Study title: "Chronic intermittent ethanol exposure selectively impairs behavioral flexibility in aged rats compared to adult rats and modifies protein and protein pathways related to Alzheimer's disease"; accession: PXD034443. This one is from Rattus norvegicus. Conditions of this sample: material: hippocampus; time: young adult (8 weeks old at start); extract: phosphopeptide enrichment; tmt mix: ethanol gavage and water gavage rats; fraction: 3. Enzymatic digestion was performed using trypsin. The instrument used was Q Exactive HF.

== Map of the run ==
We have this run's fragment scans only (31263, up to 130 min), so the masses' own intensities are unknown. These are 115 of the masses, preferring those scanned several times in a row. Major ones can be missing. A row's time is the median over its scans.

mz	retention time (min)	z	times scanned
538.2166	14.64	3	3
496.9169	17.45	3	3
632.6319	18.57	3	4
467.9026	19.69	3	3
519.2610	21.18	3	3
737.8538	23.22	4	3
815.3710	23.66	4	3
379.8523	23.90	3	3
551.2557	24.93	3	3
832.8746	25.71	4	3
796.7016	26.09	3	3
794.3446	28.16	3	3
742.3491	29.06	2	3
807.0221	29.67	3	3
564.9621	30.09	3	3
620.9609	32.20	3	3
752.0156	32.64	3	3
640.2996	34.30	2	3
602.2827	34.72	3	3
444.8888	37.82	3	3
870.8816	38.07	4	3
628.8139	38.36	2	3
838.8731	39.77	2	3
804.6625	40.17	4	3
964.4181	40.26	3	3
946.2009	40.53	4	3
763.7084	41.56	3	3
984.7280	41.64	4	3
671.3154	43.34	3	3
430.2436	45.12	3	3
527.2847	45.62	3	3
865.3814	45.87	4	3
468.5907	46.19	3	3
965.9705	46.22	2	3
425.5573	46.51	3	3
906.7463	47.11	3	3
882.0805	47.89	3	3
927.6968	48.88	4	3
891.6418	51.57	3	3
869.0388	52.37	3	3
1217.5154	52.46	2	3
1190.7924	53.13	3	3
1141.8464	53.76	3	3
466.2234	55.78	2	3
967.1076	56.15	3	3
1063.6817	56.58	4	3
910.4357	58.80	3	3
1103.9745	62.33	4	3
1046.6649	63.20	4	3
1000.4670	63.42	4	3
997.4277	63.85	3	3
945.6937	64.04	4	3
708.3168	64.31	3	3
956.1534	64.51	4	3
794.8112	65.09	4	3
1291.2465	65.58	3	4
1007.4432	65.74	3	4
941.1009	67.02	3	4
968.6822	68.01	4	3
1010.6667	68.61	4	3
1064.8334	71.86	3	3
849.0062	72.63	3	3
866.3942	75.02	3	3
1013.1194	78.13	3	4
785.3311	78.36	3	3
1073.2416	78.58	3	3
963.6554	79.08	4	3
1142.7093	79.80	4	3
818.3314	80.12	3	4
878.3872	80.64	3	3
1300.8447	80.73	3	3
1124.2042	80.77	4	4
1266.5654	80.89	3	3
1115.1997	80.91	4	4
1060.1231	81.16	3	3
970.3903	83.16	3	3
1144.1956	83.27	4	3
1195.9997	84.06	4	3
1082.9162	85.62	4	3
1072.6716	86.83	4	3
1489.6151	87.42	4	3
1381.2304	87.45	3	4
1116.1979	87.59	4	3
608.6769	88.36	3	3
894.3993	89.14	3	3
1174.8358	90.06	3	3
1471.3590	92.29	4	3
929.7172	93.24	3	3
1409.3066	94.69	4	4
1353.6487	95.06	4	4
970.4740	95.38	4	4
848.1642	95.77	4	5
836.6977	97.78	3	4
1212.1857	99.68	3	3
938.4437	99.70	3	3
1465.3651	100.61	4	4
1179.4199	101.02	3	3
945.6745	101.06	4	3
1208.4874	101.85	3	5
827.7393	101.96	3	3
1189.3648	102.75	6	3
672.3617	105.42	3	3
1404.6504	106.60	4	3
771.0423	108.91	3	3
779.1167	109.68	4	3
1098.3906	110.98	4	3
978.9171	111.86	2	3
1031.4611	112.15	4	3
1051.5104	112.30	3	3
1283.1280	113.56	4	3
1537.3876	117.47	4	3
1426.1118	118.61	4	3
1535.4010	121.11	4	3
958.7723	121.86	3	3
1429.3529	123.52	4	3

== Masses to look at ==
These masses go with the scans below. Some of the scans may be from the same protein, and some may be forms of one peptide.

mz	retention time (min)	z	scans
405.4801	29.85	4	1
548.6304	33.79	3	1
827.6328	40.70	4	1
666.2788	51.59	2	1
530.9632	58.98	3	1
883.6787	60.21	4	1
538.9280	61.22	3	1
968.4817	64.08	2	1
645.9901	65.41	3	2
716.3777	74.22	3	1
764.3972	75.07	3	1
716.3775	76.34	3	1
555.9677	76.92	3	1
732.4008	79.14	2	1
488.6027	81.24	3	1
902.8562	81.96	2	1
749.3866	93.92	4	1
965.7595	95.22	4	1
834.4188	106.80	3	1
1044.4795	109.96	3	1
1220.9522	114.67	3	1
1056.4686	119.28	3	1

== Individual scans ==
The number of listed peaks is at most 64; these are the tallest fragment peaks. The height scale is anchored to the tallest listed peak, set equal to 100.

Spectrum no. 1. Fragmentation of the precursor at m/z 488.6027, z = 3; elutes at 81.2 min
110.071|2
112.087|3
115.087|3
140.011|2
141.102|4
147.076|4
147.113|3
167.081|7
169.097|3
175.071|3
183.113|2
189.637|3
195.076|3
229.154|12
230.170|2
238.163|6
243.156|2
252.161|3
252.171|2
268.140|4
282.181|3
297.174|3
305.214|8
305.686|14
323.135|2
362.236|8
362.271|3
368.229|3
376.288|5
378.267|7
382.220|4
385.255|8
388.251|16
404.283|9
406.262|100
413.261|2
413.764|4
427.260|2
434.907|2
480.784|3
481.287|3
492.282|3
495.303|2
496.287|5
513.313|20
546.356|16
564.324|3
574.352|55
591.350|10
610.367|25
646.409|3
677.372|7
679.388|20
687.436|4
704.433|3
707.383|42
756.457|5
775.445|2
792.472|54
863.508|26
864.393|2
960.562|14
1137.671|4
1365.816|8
Fragment annotation:
- 112.087: R-NH3 immonium
- 141.102: int(PA-CO)
- 169.097: int(PA)
- 229.154: y2
- 282.181: int(PAL)
- 297.174: y5-NH3²⁺
- 305.214: intact tag
- 305.686: y5²⁺
- 368.229: y3-NH3
- 378.267: a1
- 382.220: int(PQR)
- 385.255: y3
- 406.262: b1
- 480.784: y9-H3PO4²⁺
- 481.287: y9-H3PO4²⁺ isotope
- 495.303: y4-H2O
- 496.287: y4-NH3
- 513.313: y4
- 546.356: a3
- 574.352: b3
- 610.367: y5
- 679.388: y6-H3PO4
- 687.436: b4
- 756.457: b5-H3PO4
- 792.472: y7-H3PO4
- 863.508: y8-H3PO4
- 960.562: y9-H3PO4
- 1137.671: b8-H3PO4
Candidate peptides:
1. [TMTpro]-TPALS[Phospho]PQRPL - 99%

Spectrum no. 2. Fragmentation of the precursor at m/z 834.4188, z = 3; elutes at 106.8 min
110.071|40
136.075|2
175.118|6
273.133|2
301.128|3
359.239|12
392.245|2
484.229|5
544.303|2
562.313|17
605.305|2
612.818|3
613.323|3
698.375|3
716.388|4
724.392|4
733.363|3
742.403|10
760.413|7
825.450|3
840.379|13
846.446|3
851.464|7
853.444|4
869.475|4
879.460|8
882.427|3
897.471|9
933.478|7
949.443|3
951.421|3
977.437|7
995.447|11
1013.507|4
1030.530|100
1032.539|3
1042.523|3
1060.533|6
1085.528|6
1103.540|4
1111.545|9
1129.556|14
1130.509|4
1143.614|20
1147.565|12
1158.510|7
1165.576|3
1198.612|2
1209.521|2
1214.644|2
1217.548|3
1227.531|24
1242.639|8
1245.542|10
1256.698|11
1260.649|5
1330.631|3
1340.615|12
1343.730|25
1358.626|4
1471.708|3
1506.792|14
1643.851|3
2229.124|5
Fragment annotation:
- 110.071: H immonium
- 136.075: Y immonium
- 175.118: y1
- 273.133: int(HY-CO)
- 301.128: int(HY)
- 359.239: y3
- 392.245: b1
- 562.313: b3-H3PO4
- 605.305: y5
- 733.363: y6
- 760.413: b5-H3PO4
- 840.379: b5-H2O
- 846.446: y7
- 897.471: b6-H3PO4
- 933.478: y8
- 977.437: b6-H2O
- 995.447: b6
- 1013.507: y9-NH3
- 1030.530: y9
- 1060.533: b7-H3PO4
- 1130.509: a7
- 1143.614: y10
- 1147.565: b8-H3PO4
- 1158.510: b7
- 1217.548: a8
- 1227.531: b8-H2O
- 1245.542: b8
- 1256.698: y11
- 1260.649: b9-H3PO4
- 1330.631: a9
- 1340.615: b9-H2O
- 1343.730: y12
- 1358.626: b9
- 1471.708: b10
- 1506.792: y13
- 1643.851: y14
Candidate peptides:
1. [TMTpro]-STS[Phospho]PTHYSLLPSLQMDALR - 85%
2. [TMTpro]-ST[Phospho]SPTHYSLLPSLQMDALR - 10%
Too few site-determining ions to place the modification firmly.

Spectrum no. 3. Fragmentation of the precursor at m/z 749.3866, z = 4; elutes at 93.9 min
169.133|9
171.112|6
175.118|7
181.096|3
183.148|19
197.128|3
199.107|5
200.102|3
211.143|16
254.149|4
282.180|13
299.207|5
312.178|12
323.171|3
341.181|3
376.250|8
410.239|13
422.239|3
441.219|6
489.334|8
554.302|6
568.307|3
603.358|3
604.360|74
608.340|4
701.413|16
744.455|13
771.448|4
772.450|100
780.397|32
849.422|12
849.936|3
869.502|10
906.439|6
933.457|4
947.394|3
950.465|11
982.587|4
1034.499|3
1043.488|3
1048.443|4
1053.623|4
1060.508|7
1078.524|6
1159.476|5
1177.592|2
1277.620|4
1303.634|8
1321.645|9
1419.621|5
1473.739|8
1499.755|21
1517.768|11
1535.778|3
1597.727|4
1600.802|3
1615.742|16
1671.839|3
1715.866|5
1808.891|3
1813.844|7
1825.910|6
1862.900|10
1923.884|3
Fragment annotation:
- 169.133: int(PV-CO)
- 171.112: int(PT-CO)
- 175.118: y1
- 181.096: int(PT-H2O)
- 183.148: int(PL-CO)
- 197.128: int(PV)
- 199.107: int(PT)
- 200.102: int(AQ)
- 211.143: int(PL)
- 254.149: int(PVG)
- 282.180: int(APL)
- 312.178: y2
- 341.181: int(PVGS)
- 376.250: b1
- 410.239: int(PLAQ)
- 441.219: y3
- 489.334: b2
- 554.302: y4
- 568.307: int(PVGSVQ)
- 604.360: b3
- 608.340: int(PLAQPT)
- 701.413: b4
- 744.455: a5
- 772.450: b5
- 780.397: y6
- 849.422: y7-H3PO4
- 869.502: b6
- 947.394: y7
- 950.465: y8-H3PO4
- 982.587: b7
- 1048.443: y8
- 1053.623: b8
- 1078.524: y9-H3PO4
- 1159.476: y9-NH3
- 1177.592: y10-H3PO4
- 1321.645: y12-H3PO4
- 1419.621: y12
- 1517.768: y14-H3PO4
- 1597.727: y14-H2O
- 1615.742: y14
- 1715.866: y16-H3PO4
- 1813.844: y16
- 1923.884: y17-H2O
Candidate peptides:
1. [TMTpro]-ALDPAPLAQPTPVGSVQTS[Phospho]PELEHR - 99%

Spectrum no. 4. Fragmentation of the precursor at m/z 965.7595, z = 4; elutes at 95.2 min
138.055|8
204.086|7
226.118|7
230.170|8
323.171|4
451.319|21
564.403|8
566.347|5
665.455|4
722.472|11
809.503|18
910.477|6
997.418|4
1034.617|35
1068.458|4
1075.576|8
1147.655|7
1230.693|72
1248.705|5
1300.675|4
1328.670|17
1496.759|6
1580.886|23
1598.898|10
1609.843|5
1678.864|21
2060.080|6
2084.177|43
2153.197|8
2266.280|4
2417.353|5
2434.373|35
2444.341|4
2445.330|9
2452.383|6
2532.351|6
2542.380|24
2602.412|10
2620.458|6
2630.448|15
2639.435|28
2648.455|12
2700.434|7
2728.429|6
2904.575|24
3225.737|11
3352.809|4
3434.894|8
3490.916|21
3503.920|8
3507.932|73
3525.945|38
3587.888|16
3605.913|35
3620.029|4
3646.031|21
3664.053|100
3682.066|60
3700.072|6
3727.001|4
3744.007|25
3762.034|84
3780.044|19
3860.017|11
Fragment annotation:
- 451.319: y1
- 564.403: y2
- 665.455: y3
- 722.472: y4
- 809.503: y5
- 1034.617: y7
- 1147.655: b7
- 1230.693: b8-H3PO4
- 1300.675: a8
- 1328.670: b8
- 1496.759: b10
- 1609.843: b11
- 1678.864: b12-H3PO4
- 2060.080: b15-H3PO4
- 2084.177: y16
- 2153.197: y17-H3PO4
- 2266.280: y18-H3PO4
- 2434.373: y20-H3PO4
- 2532.351: y20
- 2728.429: b21-H3PO4
- 3860.017: parent
Candidate peptides:
1. [TMTpro]-MNQLLSRT[Phospho]PALS[Phospho]PQRPLTTQQPQSGTLK[TMTpro] - 85%

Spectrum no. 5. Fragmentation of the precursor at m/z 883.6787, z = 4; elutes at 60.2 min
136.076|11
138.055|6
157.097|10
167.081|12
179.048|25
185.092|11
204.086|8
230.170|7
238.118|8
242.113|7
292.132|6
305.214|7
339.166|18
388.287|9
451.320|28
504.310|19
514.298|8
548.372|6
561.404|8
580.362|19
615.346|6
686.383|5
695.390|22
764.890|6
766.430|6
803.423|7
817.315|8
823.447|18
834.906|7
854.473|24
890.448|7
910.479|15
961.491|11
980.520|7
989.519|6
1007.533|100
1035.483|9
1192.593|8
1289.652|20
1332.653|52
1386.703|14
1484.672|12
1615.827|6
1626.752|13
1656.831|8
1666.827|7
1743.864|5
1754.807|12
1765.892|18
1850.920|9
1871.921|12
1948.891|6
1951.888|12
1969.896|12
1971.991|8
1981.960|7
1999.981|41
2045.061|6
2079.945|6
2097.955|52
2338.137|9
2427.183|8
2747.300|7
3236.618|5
Fragment annotation:
- 157.097: int(PS-CO)
- 167.081: int(PS-H2O)
- 185.092: int(PS)
- 242.113: int(PSG)
- 305.214: intact tag
- 451.320: y1
- 580.362: y2
- 695.390: y3
- 764.890: b11-H3PO4²⁺
- 766.430: y4
- 817.315: b7
- 823.447: y5
- 910.479: y6
- 989.519: y7-H2O
- 1007.533: y7
- 1332.653: b9-H3PO4
- 1626.752: b11
- 1656.831: b12-H3PO4
- 1743.864: b13-H3PO4
- 1754.807: b12
- 1871.921: b14-H3PO4
- 1951.888: b14-H2O
- 1969.896: b14
- 1999.981: b15-H3PO4
- 2079.945: b15-H2O
- 2097.955: b15
- 2427.183: b20-H3PO4
Candidate peptides:
1. [Acetyl]-MEEGGRDK[TMTpro]T[Phospho]PVQSQQPSATAPSGADEK[TMTpro] - 99%

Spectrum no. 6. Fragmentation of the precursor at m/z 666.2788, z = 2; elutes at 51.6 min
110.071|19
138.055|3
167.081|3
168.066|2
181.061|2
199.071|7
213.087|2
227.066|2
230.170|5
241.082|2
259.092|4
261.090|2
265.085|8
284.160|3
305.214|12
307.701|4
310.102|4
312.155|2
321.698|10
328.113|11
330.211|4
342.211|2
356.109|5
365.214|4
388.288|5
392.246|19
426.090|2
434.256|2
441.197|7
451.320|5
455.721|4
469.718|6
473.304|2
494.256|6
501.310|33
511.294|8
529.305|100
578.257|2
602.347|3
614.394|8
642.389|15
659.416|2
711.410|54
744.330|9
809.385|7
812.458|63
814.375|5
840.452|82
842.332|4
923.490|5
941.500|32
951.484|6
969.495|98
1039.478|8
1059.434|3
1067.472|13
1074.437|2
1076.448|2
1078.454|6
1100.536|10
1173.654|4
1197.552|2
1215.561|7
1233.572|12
Fragment annotation:
- 110.071: H immonium
- 241.082: int(EE-H2O)
- 259.092: int(EE)
- 261.090: int(EM)
- 265.085: y2
- 305.214: intact tag
- 392.246: b1
- 426.090: int(S[Phospho]EE)
- 469.718: b5²⁺
- 501.310: a2
- 511.294: b2-H2O
- 529.305: b2
- 614.394: a3
- 642.389: b3
- 711.410: b4-H3PO4
- 809.385: b4
- 840.452: b5-H3PO4
- 842.332: y7-H3PO4
- 969.495: b6-H3PO4
- 1039.478: a6
- 1067.472: b6
- 1100.536: b7-H3PO4
Candidate peptides:
1. [TMTpro]-SHIS[Phospho]EEMD - 99%

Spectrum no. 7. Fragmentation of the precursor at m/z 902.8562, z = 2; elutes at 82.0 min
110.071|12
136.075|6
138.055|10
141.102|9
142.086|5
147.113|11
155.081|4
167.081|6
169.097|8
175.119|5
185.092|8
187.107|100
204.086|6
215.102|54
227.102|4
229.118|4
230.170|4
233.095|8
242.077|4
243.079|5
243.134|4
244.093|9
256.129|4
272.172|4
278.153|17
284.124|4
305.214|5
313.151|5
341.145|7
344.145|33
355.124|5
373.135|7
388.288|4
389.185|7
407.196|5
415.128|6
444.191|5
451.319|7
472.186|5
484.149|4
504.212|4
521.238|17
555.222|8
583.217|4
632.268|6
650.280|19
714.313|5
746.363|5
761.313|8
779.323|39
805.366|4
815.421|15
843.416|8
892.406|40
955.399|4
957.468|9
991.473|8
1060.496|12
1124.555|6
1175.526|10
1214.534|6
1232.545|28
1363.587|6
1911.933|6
Fragment annotation: -
Candidate peptides: no confident match

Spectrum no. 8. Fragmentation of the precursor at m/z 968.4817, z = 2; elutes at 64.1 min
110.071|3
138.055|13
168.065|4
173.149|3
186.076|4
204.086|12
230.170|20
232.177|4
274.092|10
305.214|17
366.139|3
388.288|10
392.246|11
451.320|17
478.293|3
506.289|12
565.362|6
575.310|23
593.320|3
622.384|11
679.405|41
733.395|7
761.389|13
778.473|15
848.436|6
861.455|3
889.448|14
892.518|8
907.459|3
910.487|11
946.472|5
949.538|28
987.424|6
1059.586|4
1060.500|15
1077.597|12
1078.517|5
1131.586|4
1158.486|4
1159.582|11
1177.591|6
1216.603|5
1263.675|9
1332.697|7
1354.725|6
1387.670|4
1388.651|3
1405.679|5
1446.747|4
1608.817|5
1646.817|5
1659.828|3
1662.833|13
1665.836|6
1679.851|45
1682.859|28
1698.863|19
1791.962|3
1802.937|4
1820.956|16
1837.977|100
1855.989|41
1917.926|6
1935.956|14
Fragment annotation:
- 305.214: intact tag
- 392.246: b1
- 451.320: y1
- 478.293: a2
- 506.289: b2
- 565.362: y2
- 575.310: b3-H3PO4
- 622.384: y3
- 679.405: y4
- 761.389: b4-H3PO4
- 778.473: y5
- 889.448: b5-H3PO4
- 892.518: y6
- 946.472: b6-H3PO4
- 949.538: y7
- 987.424: b5
- 1077.597: y8
- 1158.486: b7
- 1159.582: b8-H3PO4
- 1216.603: b9-H3PO4
- 1263.675: y9
- 1332.697: y10-H3PO4
- 1387.670: b11-H3PO4
- 1446.747: y11-H3PO4
- 1935.956: parent
Candidate peptides:
1. [TMTpro]-SNS[Phospho]WQGNVGGNK[TMTpro] - 99%

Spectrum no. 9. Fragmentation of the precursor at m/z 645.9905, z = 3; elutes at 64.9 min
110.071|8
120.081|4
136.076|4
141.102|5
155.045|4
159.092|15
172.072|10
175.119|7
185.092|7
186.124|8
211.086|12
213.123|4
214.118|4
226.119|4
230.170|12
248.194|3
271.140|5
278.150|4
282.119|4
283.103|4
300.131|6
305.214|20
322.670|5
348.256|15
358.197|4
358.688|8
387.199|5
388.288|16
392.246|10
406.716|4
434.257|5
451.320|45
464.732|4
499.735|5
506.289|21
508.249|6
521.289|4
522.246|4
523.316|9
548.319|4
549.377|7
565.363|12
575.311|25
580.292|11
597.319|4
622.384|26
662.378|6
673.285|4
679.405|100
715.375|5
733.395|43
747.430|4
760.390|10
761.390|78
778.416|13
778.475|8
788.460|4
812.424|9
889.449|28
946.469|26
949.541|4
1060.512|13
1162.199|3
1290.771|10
The same neutral mass as scan 8, at another charge. The peaks in common include scan 8's b1, b2, y1, y2, y3, y4, y5 and y7.
Fragment annotation:
- 159.092: W immonium
- 172.072: int(GN)
- 186.124: int(NV-CO)
- 214.118: int(NV)
- 271.140: int(GNV)
- 300.131: int(QGN)
- 305.214: intact tag
- 392.246: b1
- 451.320: y1
- 506.289: b2
- 565.363: y2
- 575.311: b3-H3PO4
- 622.384: y3
- 662.378: y4-NH3
- 673.285: b3
- 679.405: y4
- 761.390: b4-H3PO4
- 778.475: y5
- 889.449: b5-H3PO4
- 946.469: b6-H3PO4
- 949.541: y7
- 1060.512: b7-H3PO4
Candidate peptides:
1. [TMTpro]-SNS[Phospho]WQGNVGGNK[TMTpro] - 99%

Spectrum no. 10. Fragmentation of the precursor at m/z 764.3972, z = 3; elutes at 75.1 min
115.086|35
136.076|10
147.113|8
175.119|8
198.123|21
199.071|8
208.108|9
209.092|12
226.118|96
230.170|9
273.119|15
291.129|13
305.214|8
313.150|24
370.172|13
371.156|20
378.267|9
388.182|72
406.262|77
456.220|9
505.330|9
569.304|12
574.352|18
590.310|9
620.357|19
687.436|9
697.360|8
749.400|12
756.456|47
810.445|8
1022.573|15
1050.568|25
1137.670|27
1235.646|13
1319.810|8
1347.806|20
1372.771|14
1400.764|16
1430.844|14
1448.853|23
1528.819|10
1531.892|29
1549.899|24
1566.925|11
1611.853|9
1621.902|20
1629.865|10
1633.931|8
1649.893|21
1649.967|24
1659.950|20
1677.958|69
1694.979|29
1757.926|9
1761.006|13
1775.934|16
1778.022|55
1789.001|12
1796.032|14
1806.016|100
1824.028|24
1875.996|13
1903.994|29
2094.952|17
Against scan 1, this peptide measures about 827.38 Da heavier. Shared peaks include scan 1's b1, b3 and b4.
Fragment annotation:
- 198.123: int(PQ-CO)
- 226.118: int(PQ)
- 273.119: y3-H2O
- 291.129: y3
- 305.214: intact tag
- 313.150: int(PQS)
- 370.172: y4-H2O
- 371.156: y4-NH3
- 378.267: a1
- 388.182: y4
- 406.262: b1
- 574.352: b3
- 687.436: b4
- 756.456: b5-H3PO4
- 1137.670: b8-H3PO4
- 1235.646: b8
- 1347.806: b10-H3PO4
- 1448.853: b11-H3PO4
- 1528.819: b11-H2O
- 1549.899: b12-H3PO4
- 1629.865: b12-H2O
- 1677.958: b13-H3PO4
- 1757.926: b13-H2O
- 1775.934: b13
- 1806.016: b14-H3PO4
- 1875.996: a14
- 1903.994: b14
Candidate peptides:
1. [TMTpro]-TPALS[Phospho]PQRPLTTQQPQSG - 99%

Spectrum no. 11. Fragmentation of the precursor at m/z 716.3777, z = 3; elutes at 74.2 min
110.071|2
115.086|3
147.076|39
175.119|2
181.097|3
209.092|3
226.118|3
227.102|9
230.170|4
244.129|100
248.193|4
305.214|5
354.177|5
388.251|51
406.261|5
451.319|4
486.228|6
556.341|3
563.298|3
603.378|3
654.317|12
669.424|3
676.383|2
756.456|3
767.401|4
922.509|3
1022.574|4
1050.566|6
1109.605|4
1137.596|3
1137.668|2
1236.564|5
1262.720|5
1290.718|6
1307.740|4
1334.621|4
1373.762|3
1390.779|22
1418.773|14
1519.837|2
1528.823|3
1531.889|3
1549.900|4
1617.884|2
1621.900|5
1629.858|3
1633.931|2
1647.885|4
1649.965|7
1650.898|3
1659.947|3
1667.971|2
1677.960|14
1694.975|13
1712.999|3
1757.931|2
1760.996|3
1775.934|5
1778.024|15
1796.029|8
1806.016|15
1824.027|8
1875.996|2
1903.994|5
Compared with scan 10, this peptide measures about 144.06 Da lighter. Shared peaks include that scan's b13 and b14. Moved by the same mass: scan 10's y3 to 147.076 (y1 here), y4 to 244.129 (y2 here).
Fragment annotation:
- 147.076: y1
- 226.118: y2-H2O
- 227.102: y2-NH3
- 244.129: y2
- 305.214: intact tag
- 354.177: y3-H2O
- 486.228: b1
- 556.341: b3-H3PO4
- 654.317: b3
- 669.424: b4-H3PO4
- 756.456: b5-H3PO4
- 767.401: b4
- 1050.566: y9-H2O
- 1137.668: b8-H3PO4
- 1528.823: b11-H2O
- 1549.900: b12-H3PO4
- 1629.858: b12-H2O
- 1647.885: b12
- 1677.960: b13-H3PO4
- 1757.931: b13-H2O
- 1775.934: b13
- 1806.016: b14-H3PO4
- 1875.996: a14
- 1903.994: b14
Candidate peptides:
1. [TMTpro]-T[Phospho]PALSPQRPLTTQQPQ - 99%

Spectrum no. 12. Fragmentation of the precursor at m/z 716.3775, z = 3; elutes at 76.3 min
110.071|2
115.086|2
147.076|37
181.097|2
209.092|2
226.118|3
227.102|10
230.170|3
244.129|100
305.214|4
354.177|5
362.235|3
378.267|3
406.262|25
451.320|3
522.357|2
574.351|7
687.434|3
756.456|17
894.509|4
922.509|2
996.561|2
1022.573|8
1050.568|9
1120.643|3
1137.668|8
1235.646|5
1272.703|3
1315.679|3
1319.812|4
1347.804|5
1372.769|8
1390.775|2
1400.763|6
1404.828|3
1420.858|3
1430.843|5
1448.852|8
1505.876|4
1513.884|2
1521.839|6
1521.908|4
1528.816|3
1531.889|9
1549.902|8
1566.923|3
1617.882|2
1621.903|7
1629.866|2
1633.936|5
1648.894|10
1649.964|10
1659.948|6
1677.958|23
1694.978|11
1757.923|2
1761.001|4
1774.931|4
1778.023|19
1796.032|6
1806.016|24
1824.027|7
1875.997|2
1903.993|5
The same precursor as scan 11, but 2 min later. A modification may sit on another residue here, which would move the fragments between the two sites. Recurring here: scan 11's b14, y1 and y2.
Fragment annotation:
- 147.076: y1
- 226.118: y2-H2O
- 227.102: y2-NH3
- 244.129: y2
- 305.214: intact tag
- 354.177: y3-H2O
- 378.267: a1
- 406.262: b1
- 574.351: b3
- 687.434: b4
- 756.456: b5-H3PO4
- 1050.568: y9-H2O
- 1137.668: b8-H3PO4
- 1235.646: b8
- 1315.679: b9-NH3
- 1347.804: b10-H3PO4
- 1448.852: b11-H3PO4
- 1528.816: b11-H2O
- 1549.902: b12-H3PO4
- 1629.866: b12-H2O
- 1677.958: b13-H3PO4
- 1757.923: b13-H2O
- 1806.016: b14-H3PO4
- 1875.997: a14
- 1903.993: b14
Candidate peptides:
1. [TMTpro]-TPALS[Phospho]PQRPLTTQQPQ - 99%

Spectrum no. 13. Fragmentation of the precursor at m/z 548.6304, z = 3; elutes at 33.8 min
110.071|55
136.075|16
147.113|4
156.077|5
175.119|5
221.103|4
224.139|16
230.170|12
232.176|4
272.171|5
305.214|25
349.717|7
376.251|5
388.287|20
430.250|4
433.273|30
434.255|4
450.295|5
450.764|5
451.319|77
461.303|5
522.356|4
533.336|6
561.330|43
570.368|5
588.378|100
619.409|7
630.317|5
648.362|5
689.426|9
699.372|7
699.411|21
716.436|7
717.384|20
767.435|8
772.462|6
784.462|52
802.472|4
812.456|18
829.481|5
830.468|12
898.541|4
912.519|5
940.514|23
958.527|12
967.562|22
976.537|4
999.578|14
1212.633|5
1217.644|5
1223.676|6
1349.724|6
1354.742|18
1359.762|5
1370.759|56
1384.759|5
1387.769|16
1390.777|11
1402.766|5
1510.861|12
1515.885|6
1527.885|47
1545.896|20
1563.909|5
Fragment annotation:
- 110.071: H immonium
- 305.214: intact tag
- 433.273: b1
- 451.319: y1
- 533.336: a2
- 561.330: b2
- 570.368: y2-H2O
- 588.378: y2
- 648.362: b3
- 699.411: y3-NH3
- 716.436: y3
- 717.384: b4-H3PO4
- 830.468: b5-H3PO4
- 898.541: y5-H3PO4
- 958.527: b6-H3PO4
Candidate peptides:
1. [TMTpro]-QQSS[Phospho]LQHK[TMTpro] - 95%

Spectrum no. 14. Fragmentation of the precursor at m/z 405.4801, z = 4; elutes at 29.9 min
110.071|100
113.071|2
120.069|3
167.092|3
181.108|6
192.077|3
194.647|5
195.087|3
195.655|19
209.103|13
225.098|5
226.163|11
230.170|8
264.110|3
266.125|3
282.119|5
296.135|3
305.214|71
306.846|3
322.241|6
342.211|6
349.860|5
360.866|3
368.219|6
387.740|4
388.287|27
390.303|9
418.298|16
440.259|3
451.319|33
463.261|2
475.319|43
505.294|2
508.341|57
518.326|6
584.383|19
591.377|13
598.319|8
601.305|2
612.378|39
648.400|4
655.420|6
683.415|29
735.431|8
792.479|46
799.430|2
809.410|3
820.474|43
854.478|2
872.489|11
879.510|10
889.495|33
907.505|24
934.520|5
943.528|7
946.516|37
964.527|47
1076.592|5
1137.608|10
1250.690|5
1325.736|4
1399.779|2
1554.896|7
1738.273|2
Fragment annotation:
- 110.071: H immonium
- 167.092: int(GH-CO)
- 181.108: int(HA-CO)
- 195.087: int(GH)
- 209.103: int(HA)
- 225.098: int(HS)
- 226.163: y1²⁺
- 264.110: int(HSG-H2O)
- 266.125: int(GHA)
- 282.119: int(HSG)
- 296.135: int(AHS)
- 305.214: intact tag
- 342.211: b4²⁺
- 390.303: a1
- 418.298: b1
- 451.319: y1
- 475.319: b2
- 508.341: y2
- 584.383: a3
- 591.377: y3-CH4SO
- 601.305: y9²⁺
- 612.378: b3
- 648.400: y4-CH4SO
- 655.420: a4
- 683.415: b4
- 735.431: y5-CH4SO
- 792.479: a5
- 799.430: y5
- 820.474: b5
- 872.489: y6-CH4SO
- 879.510: a6
- 889.495: b6-H2O
- 907.505: b6
- 943.528: y7-CH4SO
- 946.516: b7-H2O
- 964.527: b7
- 1137.608: y9-CH4SO
Candidate peptides:
1. [TMTpro]-IGHAHSGM[Oxidation]GK[TMTpro] - 99%

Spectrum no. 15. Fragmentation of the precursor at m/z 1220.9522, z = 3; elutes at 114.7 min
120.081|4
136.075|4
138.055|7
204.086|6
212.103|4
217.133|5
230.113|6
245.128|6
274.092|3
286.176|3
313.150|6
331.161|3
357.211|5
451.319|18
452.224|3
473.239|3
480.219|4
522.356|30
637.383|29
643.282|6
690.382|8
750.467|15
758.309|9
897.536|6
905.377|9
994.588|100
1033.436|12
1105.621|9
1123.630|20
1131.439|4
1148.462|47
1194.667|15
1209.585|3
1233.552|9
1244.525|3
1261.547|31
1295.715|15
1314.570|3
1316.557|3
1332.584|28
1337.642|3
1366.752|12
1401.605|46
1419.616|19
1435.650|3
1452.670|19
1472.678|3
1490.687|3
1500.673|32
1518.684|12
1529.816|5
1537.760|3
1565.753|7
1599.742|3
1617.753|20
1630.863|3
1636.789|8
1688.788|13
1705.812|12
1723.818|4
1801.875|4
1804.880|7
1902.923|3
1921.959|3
Fragment annotation:
- 120.081: F immonium
- 136.075: Y immonium
- 212.103: int(TQ-H2O)
- 217.133: int(PF-CO)
- 230.113: int(TQ)
- 245.128: int(PF)
- 286.176: int(SVV)
- 313.150: int(TQT-H2O)
- 331.161: int(TQT)
- 357.211: int(ASVV)
- 451.319: y1
- 452.224: a4
- 473.239: int(PFID)
- 480.219: b4
- 522.356: y2
- 637.383: y3
- 643.282: b5
- 750.467: y4
- 758.309: b6
- 897.536: y5
- 905.377: b7
- 994.588: y6
- 1033.436: b8
- 1105.621: y7-H2O
- 1123.630: y7
- 1131.439: b9-NH3
- 1148.462: b9
- 1194.667: y8
- 1233.552: a10
- 1244.525: b10-NH3
- 1261.547: b10
- 1295.715: y9
- 1314.570: b11-H2O
- 1332.584: b11
- 1366.752: y10
- 1401.605: b12-H2O
- 1419.616: b12
- 1490.687: a13
- 1500.673: b13-H2O
- 1518.684: b13
- 1529.816: y11
- 1599.742: b14-H2O
- 1617.753: b14
- 1630.863: y12
- 1688.788: b15
- 1801.875: b16
- 1902.923: b17
Candidate peptides:
1. VENHYDFQDIASVVALTQTYATAEPFIDAK[TMTpro] - 99%

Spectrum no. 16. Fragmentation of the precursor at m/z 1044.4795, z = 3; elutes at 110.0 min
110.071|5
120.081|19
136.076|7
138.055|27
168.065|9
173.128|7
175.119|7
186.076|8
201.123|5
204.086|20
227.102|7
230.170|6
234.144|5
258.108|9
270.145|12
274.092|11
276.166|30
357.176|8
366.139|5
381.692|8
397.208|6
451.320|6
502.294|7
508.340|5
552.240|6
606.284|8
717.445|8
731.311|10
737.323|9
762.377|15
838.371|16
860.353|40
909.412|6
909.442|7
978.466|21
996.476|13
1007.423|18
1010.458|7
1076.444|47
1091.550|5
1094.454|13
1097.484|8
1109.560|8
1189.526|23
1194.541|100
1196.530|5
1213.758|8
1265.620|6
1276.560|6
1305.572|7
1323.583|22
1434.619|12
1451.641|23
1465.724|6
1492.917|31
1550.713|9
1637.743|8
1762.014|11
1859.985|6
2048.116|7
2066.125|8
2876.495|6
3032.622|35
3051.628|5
Fragment annotation:
- 120.081: F immonium
- 173.128: int(SI-CO)
- 175.119: y1
- 201.123: int(SI)
- 227.102: int(EP)
- 258.108: int(QE)
- 276.166: y2
- 357.176: int(VQE)
- 502.294: b2-H3PO4
- 606.284: y5
- 731.311: b3
- 737.323: y6
- 762.377: b4-H3PO4
- 838.371: y7
- 860.353: b4
- 909.412: y8
- 909.442: b5-H3PO4
- 996.476: b6-H3PO4
- 1007.423: b5
- 1010.458: y9
- 1076.444: b6-H2O
- 1094.454: b6
- 1097.484: y10
- 1109.560: b7-H3PO4
- 1189.526: b7-H2O
- 1194.541: y11
- 1276.560: b8-H2O
- 1305.572: y12-H2O
- 1323.583: y12
- 1434.619: y13-NH3
- 1451.641: y13
- 1550.713: y14
- 1637.743: y15
Candidate peptides:
1. [TMTpro]-S[Phospho]QMEFSISSLSVQEPSTATMTNDTR - 99%

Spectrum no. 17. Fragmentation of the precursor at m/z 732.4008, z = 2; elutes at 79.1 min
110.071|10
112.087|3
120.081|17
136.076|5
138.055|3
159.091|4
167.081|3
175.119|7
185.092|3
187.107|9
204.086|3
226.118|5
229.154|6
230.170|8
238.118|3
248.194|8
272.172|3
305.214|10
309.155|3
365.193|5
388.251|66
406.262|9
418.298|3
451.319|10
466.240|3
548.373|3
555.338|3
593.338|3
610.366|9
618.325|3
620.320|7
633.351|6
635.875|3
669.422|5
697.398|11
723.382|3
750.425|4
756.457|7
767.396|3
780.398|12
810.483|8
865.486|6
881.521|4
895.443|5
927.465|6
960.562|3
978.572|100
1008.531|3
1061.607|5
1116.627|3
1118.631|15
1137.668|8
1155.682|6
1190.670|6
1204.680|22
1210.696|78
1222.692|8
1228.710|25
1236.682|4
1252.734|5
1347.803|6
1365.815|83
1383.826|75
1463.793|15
Fragment annotation:
- 112.087: R-NH3 immonium
- 229.154: y2
- 305.214: intact tag
- 593.338: y5-NH3
- 610.366: y5
- 618.325: b8²⁺
- 669.422: b4-H3PO4
- 697.398: y6
- 756.457: b5-H3PO4
- 767.396: b4
- 810.483: y7
- 881.521: y8
- 960.562: y9-H2O
- 978.572: y9
- 1137.668: b8-H3PO4
- 1463.793: parent
Candidate peptides:
1. [TMTpro]-T[Phospho]PALSPQRPL - 99%

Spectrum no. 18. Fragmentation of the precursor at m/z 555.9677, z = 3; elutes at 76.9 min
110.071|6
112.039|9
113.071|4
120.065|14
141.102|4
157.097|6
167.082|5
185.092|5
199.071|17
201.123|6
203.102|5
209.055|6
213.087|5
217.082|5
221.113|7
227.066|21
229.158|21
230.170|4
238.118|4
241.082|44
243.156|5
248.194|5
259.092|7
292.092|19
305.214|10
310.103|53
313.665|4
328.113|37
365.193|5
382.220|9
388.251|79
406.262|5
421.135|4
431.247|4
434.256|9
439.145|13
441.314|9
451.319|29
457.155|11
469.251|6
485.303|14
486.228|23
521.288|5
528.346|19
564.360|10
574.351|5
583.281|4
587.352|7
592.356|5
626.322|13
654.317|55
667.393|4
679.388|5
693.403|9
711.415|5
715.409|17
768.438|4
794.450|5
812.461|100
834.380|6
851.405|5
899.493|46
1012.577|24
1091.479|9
Relative to scan 17, this peptide measures about 202.09 Da heavier. Shifted by that mass: that scan's y2 to 431.247 (y4 here), y5 to 812.461 (y7 here), y6 to 899.493 (y8 here), y7 to 1012.577 (y9 here).
Fragment annotation:
- 120.065: y1
- 203.102: y2-H2O
- 221.113: y2
- 305.214: intact tag
- 382.220: int(PQR)
- 431.247: y4
- 469.251: int(SPQR)
- 485.303: b2-H3PO4
- 486.228: b1
- 583.281: b2
- 587.352: y5
- 592.356: int(PQRPL)
- 626.322: a3
- 654.317: b3
- 693.403: int(PQRPLT)
- 715.409: y6
- 794.450: y7-H2O
- 812.461: y7
- 899.493: y8
- 1012.577: y9
Candidate peptides:
1. [TMTpro]-T[Phospho]PALSPQRPLTT - 99%

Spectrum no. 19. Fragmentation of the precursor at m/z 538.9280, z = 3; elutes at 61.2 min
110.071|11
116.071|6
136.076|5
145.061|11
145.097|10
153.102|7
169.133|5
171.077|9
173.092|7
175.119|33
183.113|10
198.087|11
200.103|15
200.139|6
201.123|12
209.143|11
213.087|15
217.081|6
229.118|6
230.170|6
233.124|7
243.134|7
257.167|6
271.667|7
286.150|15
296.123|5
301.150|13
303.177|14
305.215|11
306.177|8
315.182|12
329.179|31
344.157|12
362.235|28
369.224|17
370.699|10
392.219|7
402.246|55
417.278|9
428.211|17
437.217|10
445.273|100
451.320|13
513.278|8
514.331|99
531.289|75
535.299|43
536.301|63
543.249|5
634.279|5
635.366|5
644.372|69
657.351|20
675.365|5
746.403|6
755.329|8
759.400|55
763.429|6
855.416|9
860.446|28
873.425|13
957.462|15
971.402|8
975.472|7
Fragment annotation:
- 175.119: y1
- 201.123: int(DL-CO)
- 213.087: int(PD)
- 217.081: int(DT)
- 229.118: int(DL)
- 243.134: int(LE)
- 286.150: y2-NH3
- 303.177: y2
- 305.215: intact tag
- 362.235: b1
- 402.246: y3
- 445.273: b2-H3PO4
- 513.278: y4-H2O
- 531.289: y4
- 543.249: b2
- 644.372: y5
- 657.351: b4-H3PO4
- 755.329: b4
- 759.400: y6
- 860.446: y7
- 873.425: b6-H3PO4
- 957.462: y8-H2O
- 971.402: b6
- 975.472: y8
Candidate peptides:
1. [TMTpro]-GT[Phospho]PDTDLEVQR - 99%

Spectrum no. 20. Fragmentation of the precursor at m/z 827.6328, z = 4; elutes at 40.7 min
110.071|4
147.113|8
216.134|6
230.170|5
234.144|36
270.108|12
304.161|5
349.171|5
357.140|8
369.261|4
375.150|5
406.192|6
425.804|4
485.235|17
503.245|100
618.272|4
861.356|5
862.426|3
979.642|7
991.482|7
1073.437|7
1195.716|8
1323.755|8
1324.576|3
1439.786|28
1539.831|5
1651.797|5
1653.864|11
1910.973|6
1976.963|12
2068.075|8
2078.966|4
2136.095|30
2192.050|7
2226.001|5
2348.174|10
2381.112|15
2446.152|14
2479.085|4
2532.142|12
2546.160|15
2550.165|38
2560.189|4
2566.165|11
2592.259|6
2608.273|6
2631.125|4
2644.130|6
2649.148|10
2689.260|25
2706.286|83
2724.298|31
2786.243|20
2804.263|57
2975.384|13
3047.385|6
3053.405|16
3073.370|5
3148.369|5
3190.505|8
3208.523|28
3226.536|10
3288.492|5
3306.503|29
Fragment annotation: -
Candidate peptides: no peptide assigned

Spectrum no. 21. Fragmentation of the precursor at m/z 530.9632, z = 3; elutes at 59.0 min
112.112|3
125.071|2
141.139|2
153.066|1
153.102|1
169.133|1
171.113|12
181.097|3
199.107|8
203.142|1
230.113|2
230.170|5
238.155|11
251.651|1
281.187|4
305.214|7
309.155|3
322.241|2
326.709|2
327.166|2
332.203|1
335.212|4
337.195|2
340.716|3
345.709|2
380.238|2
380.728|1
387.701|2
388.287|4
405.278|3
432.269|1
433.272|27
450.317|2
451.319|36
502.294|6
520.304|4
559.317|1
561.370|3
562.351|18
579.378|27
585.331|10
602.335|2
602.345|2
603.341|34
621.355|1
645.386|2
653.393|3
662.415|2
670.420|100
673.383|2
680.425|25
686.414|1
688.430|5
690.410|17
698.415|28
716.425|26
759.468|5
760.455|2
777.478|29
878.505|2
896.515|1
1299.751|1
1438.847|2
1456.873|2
Fragment annotation:
- 171.113: int(PT-CO)
- 181.097: int(PT-H2O)
- 199.107: int(PT)
- 230.113: int(TQ)
- 305.214: intact tag
- 309.155: int(PTQ-H2O)
- 327.166: int(PTQ)
- 332.203: y3-NH3²⁺
- 340.716: y3²⁺
- 380.238: y4-H2O²⁺
- 380.728: y4-NH3²⁺
- 405.278: a1
- 433.272: b1
- 451.319: y1
- 502.294: b2-H2O
- 520.304: b2
- 561.370: y2-H2O
- 562.351: y2-NH3
- 579.378: y2
- 603.341: b3-H3PO4
- 662.415: y3-H2O
- 680.425: y3
- 716.425: b4-H3PO4
- 759.468: y4-H2O
- 760.455: y4-NH3
- 777.478: y4
Candidate peptides:
1. [TMTpro]-QST[Phospho]LPTQK[TMTpro] - 75%
2. [TMTpro]-QS[Phospho]TLPTQK[TMTpro] - 20%
Too few site-determining ions to place the modification firmly.

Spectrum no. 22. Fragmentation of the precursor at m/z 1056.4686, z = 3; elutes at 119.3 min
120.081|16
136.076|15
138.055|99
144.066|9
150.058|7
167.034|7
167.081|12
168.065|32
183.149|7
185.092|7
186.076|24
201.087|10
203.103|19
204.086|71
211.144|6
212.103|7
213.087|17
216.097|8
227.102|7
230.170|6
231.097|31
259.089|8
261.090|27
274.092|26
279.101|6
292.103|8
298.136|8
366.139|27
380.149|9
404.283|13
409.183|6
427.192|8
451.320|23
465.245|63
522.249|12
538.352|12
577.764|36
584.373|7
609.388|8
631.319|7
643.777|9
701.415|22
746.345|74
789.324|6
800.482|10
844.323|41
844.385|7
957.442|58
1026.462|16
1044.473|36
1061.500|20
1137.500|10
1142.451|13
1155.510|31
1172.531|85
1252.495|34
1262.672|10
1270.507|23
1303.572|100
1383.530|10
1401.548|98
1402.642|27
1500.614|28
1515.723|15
Fragment annotation:
- 150.058: y1
- 185.092: int(DP-CO)
- 201.087: int(AE)
- 203.103: int(ET-CO)
- 212.103: int(PN)
- 213.087: int(DP)
- 216.097: int(SQ)
- 231.097: int(ET)
- 261.090: y2-H2O
- 279.101: y2
- 380.149: y3
- 427.192: int(PNSQ)
- 465.245: b1
- 631.319: b3-H3PO4
- 746.345: b4-H3PO4
- 844.323: b4
- 957.442: b6-H3PO4
- 1044.473: b7-H3PO4
- 1142.451: b7
- 1172.531: b8-H3PO4
- 1252.495: b8-H2O
- 1270.507: b8
- 1303.572: b9-H3PO4
- 1383.530: b9-H2O
- 1401.548: b9
- 1402.642: b10-H3PO4
- 1500.614: b10
- 1515.723: b11-H3PO4
Candidate peptides:
1. [TMTpro]-C[Carbamidomethyl]PS[Phospho]DPNSQMVLMTSGLGDSLLAETEM - 90%

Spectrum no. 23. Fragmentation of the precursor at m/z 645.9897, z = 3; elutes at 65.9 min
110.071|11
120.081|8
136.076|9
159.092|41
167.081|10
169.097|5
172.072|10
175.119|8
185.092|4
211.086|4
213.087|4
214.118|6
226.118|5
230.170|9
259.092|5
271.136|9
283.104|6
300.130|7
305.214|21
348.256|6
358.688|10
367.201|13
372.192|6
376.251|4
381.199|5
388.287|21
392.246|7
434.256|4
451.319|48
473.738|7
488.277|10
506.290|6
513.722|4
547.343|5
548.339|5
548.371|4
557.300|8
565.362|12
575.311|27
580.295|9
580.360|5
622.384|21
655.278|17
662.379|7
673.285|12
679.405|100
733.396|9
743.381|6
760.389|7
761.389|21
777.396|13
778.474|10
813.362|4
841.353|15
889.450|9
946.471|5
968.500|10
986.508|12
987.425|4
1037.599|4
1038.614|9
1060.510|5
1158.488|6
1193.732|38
Same neutral mass as scan 8, at another charge, but 2 min later. Shared peaks include scan 8's b2, b5, b7, y1, y2, y3, y4 and y5.
Fragment annotation:
- 159.092: W immonium
- 172.072: int(GN)
- 214.118: int(NV)
- 300.130: int(QGN)
- 305.214: intact tag
- 392.246: b1
- 451.319: y1
- 488.277: b2-H2O
- 506.290: b2
- 548.339: y2-NH3
- 565.362: y2
- 575.311: b3-H3PO4
- 622.384: y3
- 655.278: b3-H2O
- 662.379: y4-NH3
- 673.285: b3
- 679.405: y4
- 761.389: b4-H3PO4
- 778.474: y5
- 841.353: b4-H2O
- 889.450: b5-H3PO4
- 946.471: b6-H3PO4
- 987.425: b5
- 1060.510: b7-H3PO4
- 1158.488: b7
Candidate peptides:
1. [TMTpro]-SNS[Phospho]WQGNVGGNK[TMTpro] - 65%
2. [TMTpro]-S[Phospho]NSWQGNVGGNK[TMTpro] - 30%
Too few site-determining ions to place the modification firmly.

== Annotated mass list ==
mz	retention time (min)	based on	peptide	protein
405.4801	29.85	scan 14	[TMTpro]-IGHAHSGM[Oxidation]GK[TMTpro]	Syn2
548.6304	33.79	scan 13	[TMTpro]-QQSS[Phospho]LQHK[TMTpro]	Cnksr2
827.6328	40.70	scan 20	not assigned	-
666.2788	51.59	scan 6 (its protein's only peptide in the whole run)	[TMTpro]-SHIS[Phospho]EEMD	Srsf1 (rests on one peptide)
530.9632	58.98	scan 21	[TMTpro]-QST[Phospho]LPTQK[TMTpro] (site uncertain)	Cnksr2
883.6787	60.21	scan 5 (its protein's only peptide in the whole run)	[Acetyl]-MEEGGRDK[TMTpro]T[Phospho]PVQSQQPSATAPSGADEK[TMTpro]	Psmd2 (rests on one peptide)
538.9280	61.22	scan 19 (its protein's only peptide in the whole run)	[TMTpro]-GT[Phospho]PDTDLEVQR	Atxn1l (rests on one peptide)
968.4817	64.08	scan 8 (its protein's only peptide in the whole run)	[TMTpro]-SNS[Phospho]WQGNVGGNK[TMTpro]	Adam22 (rests on one peptide)
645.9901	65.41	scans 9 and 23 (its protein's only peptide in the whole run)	[TMTpro]-SNS[Phospho]WQGNVGGNK[TMTpro]	Adam22 (rests on one peptide)
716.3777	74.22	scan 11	[TMTpro]-T[Phospho]PALSPQRPLTTQQPQ	Syn2
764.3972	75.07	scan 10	[TMTpro]-TPALS[Phospho]PQRPLTTQQPQSG	Syn2
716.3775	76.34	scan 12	[TMTpro]-TPALS[Phospho]PQRPLTTQQPQ	Syn2
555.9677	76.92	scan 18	[TMTpro]-T[Phospho]PALSPQRPLTT	Syn2
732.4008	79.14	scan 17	[TMTpro]-T[Phospho]PALSPQRPL	Syn2
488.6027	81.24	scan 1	[TMTpro]-TPALS[Phospho]PQRPL	Syn2
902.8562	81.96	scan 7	not assigned	-
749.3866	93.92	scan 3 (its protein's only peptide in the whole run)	[TMTpro]-ALDPAPLAQPTPVGSVQTS[Phospho]PELEHR	Tmem266 (rests on one peptide)
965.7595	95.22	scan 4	[TMTpro]-MNQLLSRT[Phospho]PALS[Phospho]PQRPLTTQQPQSGTLK[TMTpro]	Syn2
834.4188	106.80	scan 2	[TMTpro]-STS[Phospho]PTHYSLLPSLQMDALR (site uncertain)	Cnksr2
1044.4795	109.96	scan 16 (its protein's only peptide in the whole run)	[TMTpro]-S[Phospho]QMEFSISSLSVQEPSTATMTNDTR	C19h1orf198 (rests on one peptide)
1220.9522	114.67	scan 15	VENHYDFQDIASVVALTQTYATAEPFIDAK[TMTpro]	Syn2
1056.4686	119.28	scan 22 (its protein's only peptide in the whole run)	[TMTpro]-C[Carbamidomethyl]PS[Phospho]DPNSQMVLMTSGLGDSLLAETEM	Lrrc73 (rests on one peptide)

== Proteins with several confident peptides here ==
- Scans 1, 4, 10, 11, 12, 14, 15, 17 and 18: 7 peptides of Synapsin-2 (Syn2, Q63537). These scans cover residues 271-280, 283-312 and 415-442 of its 586 residues.
- Scans 2, 13 and 21: 3 peptides of Connector enhancer of kinase suppressor of ras 2 (Cnksr2, Q9Z1T4). These scans cover residues 503-521, 539-546 and 807-814 of its 1032 residues.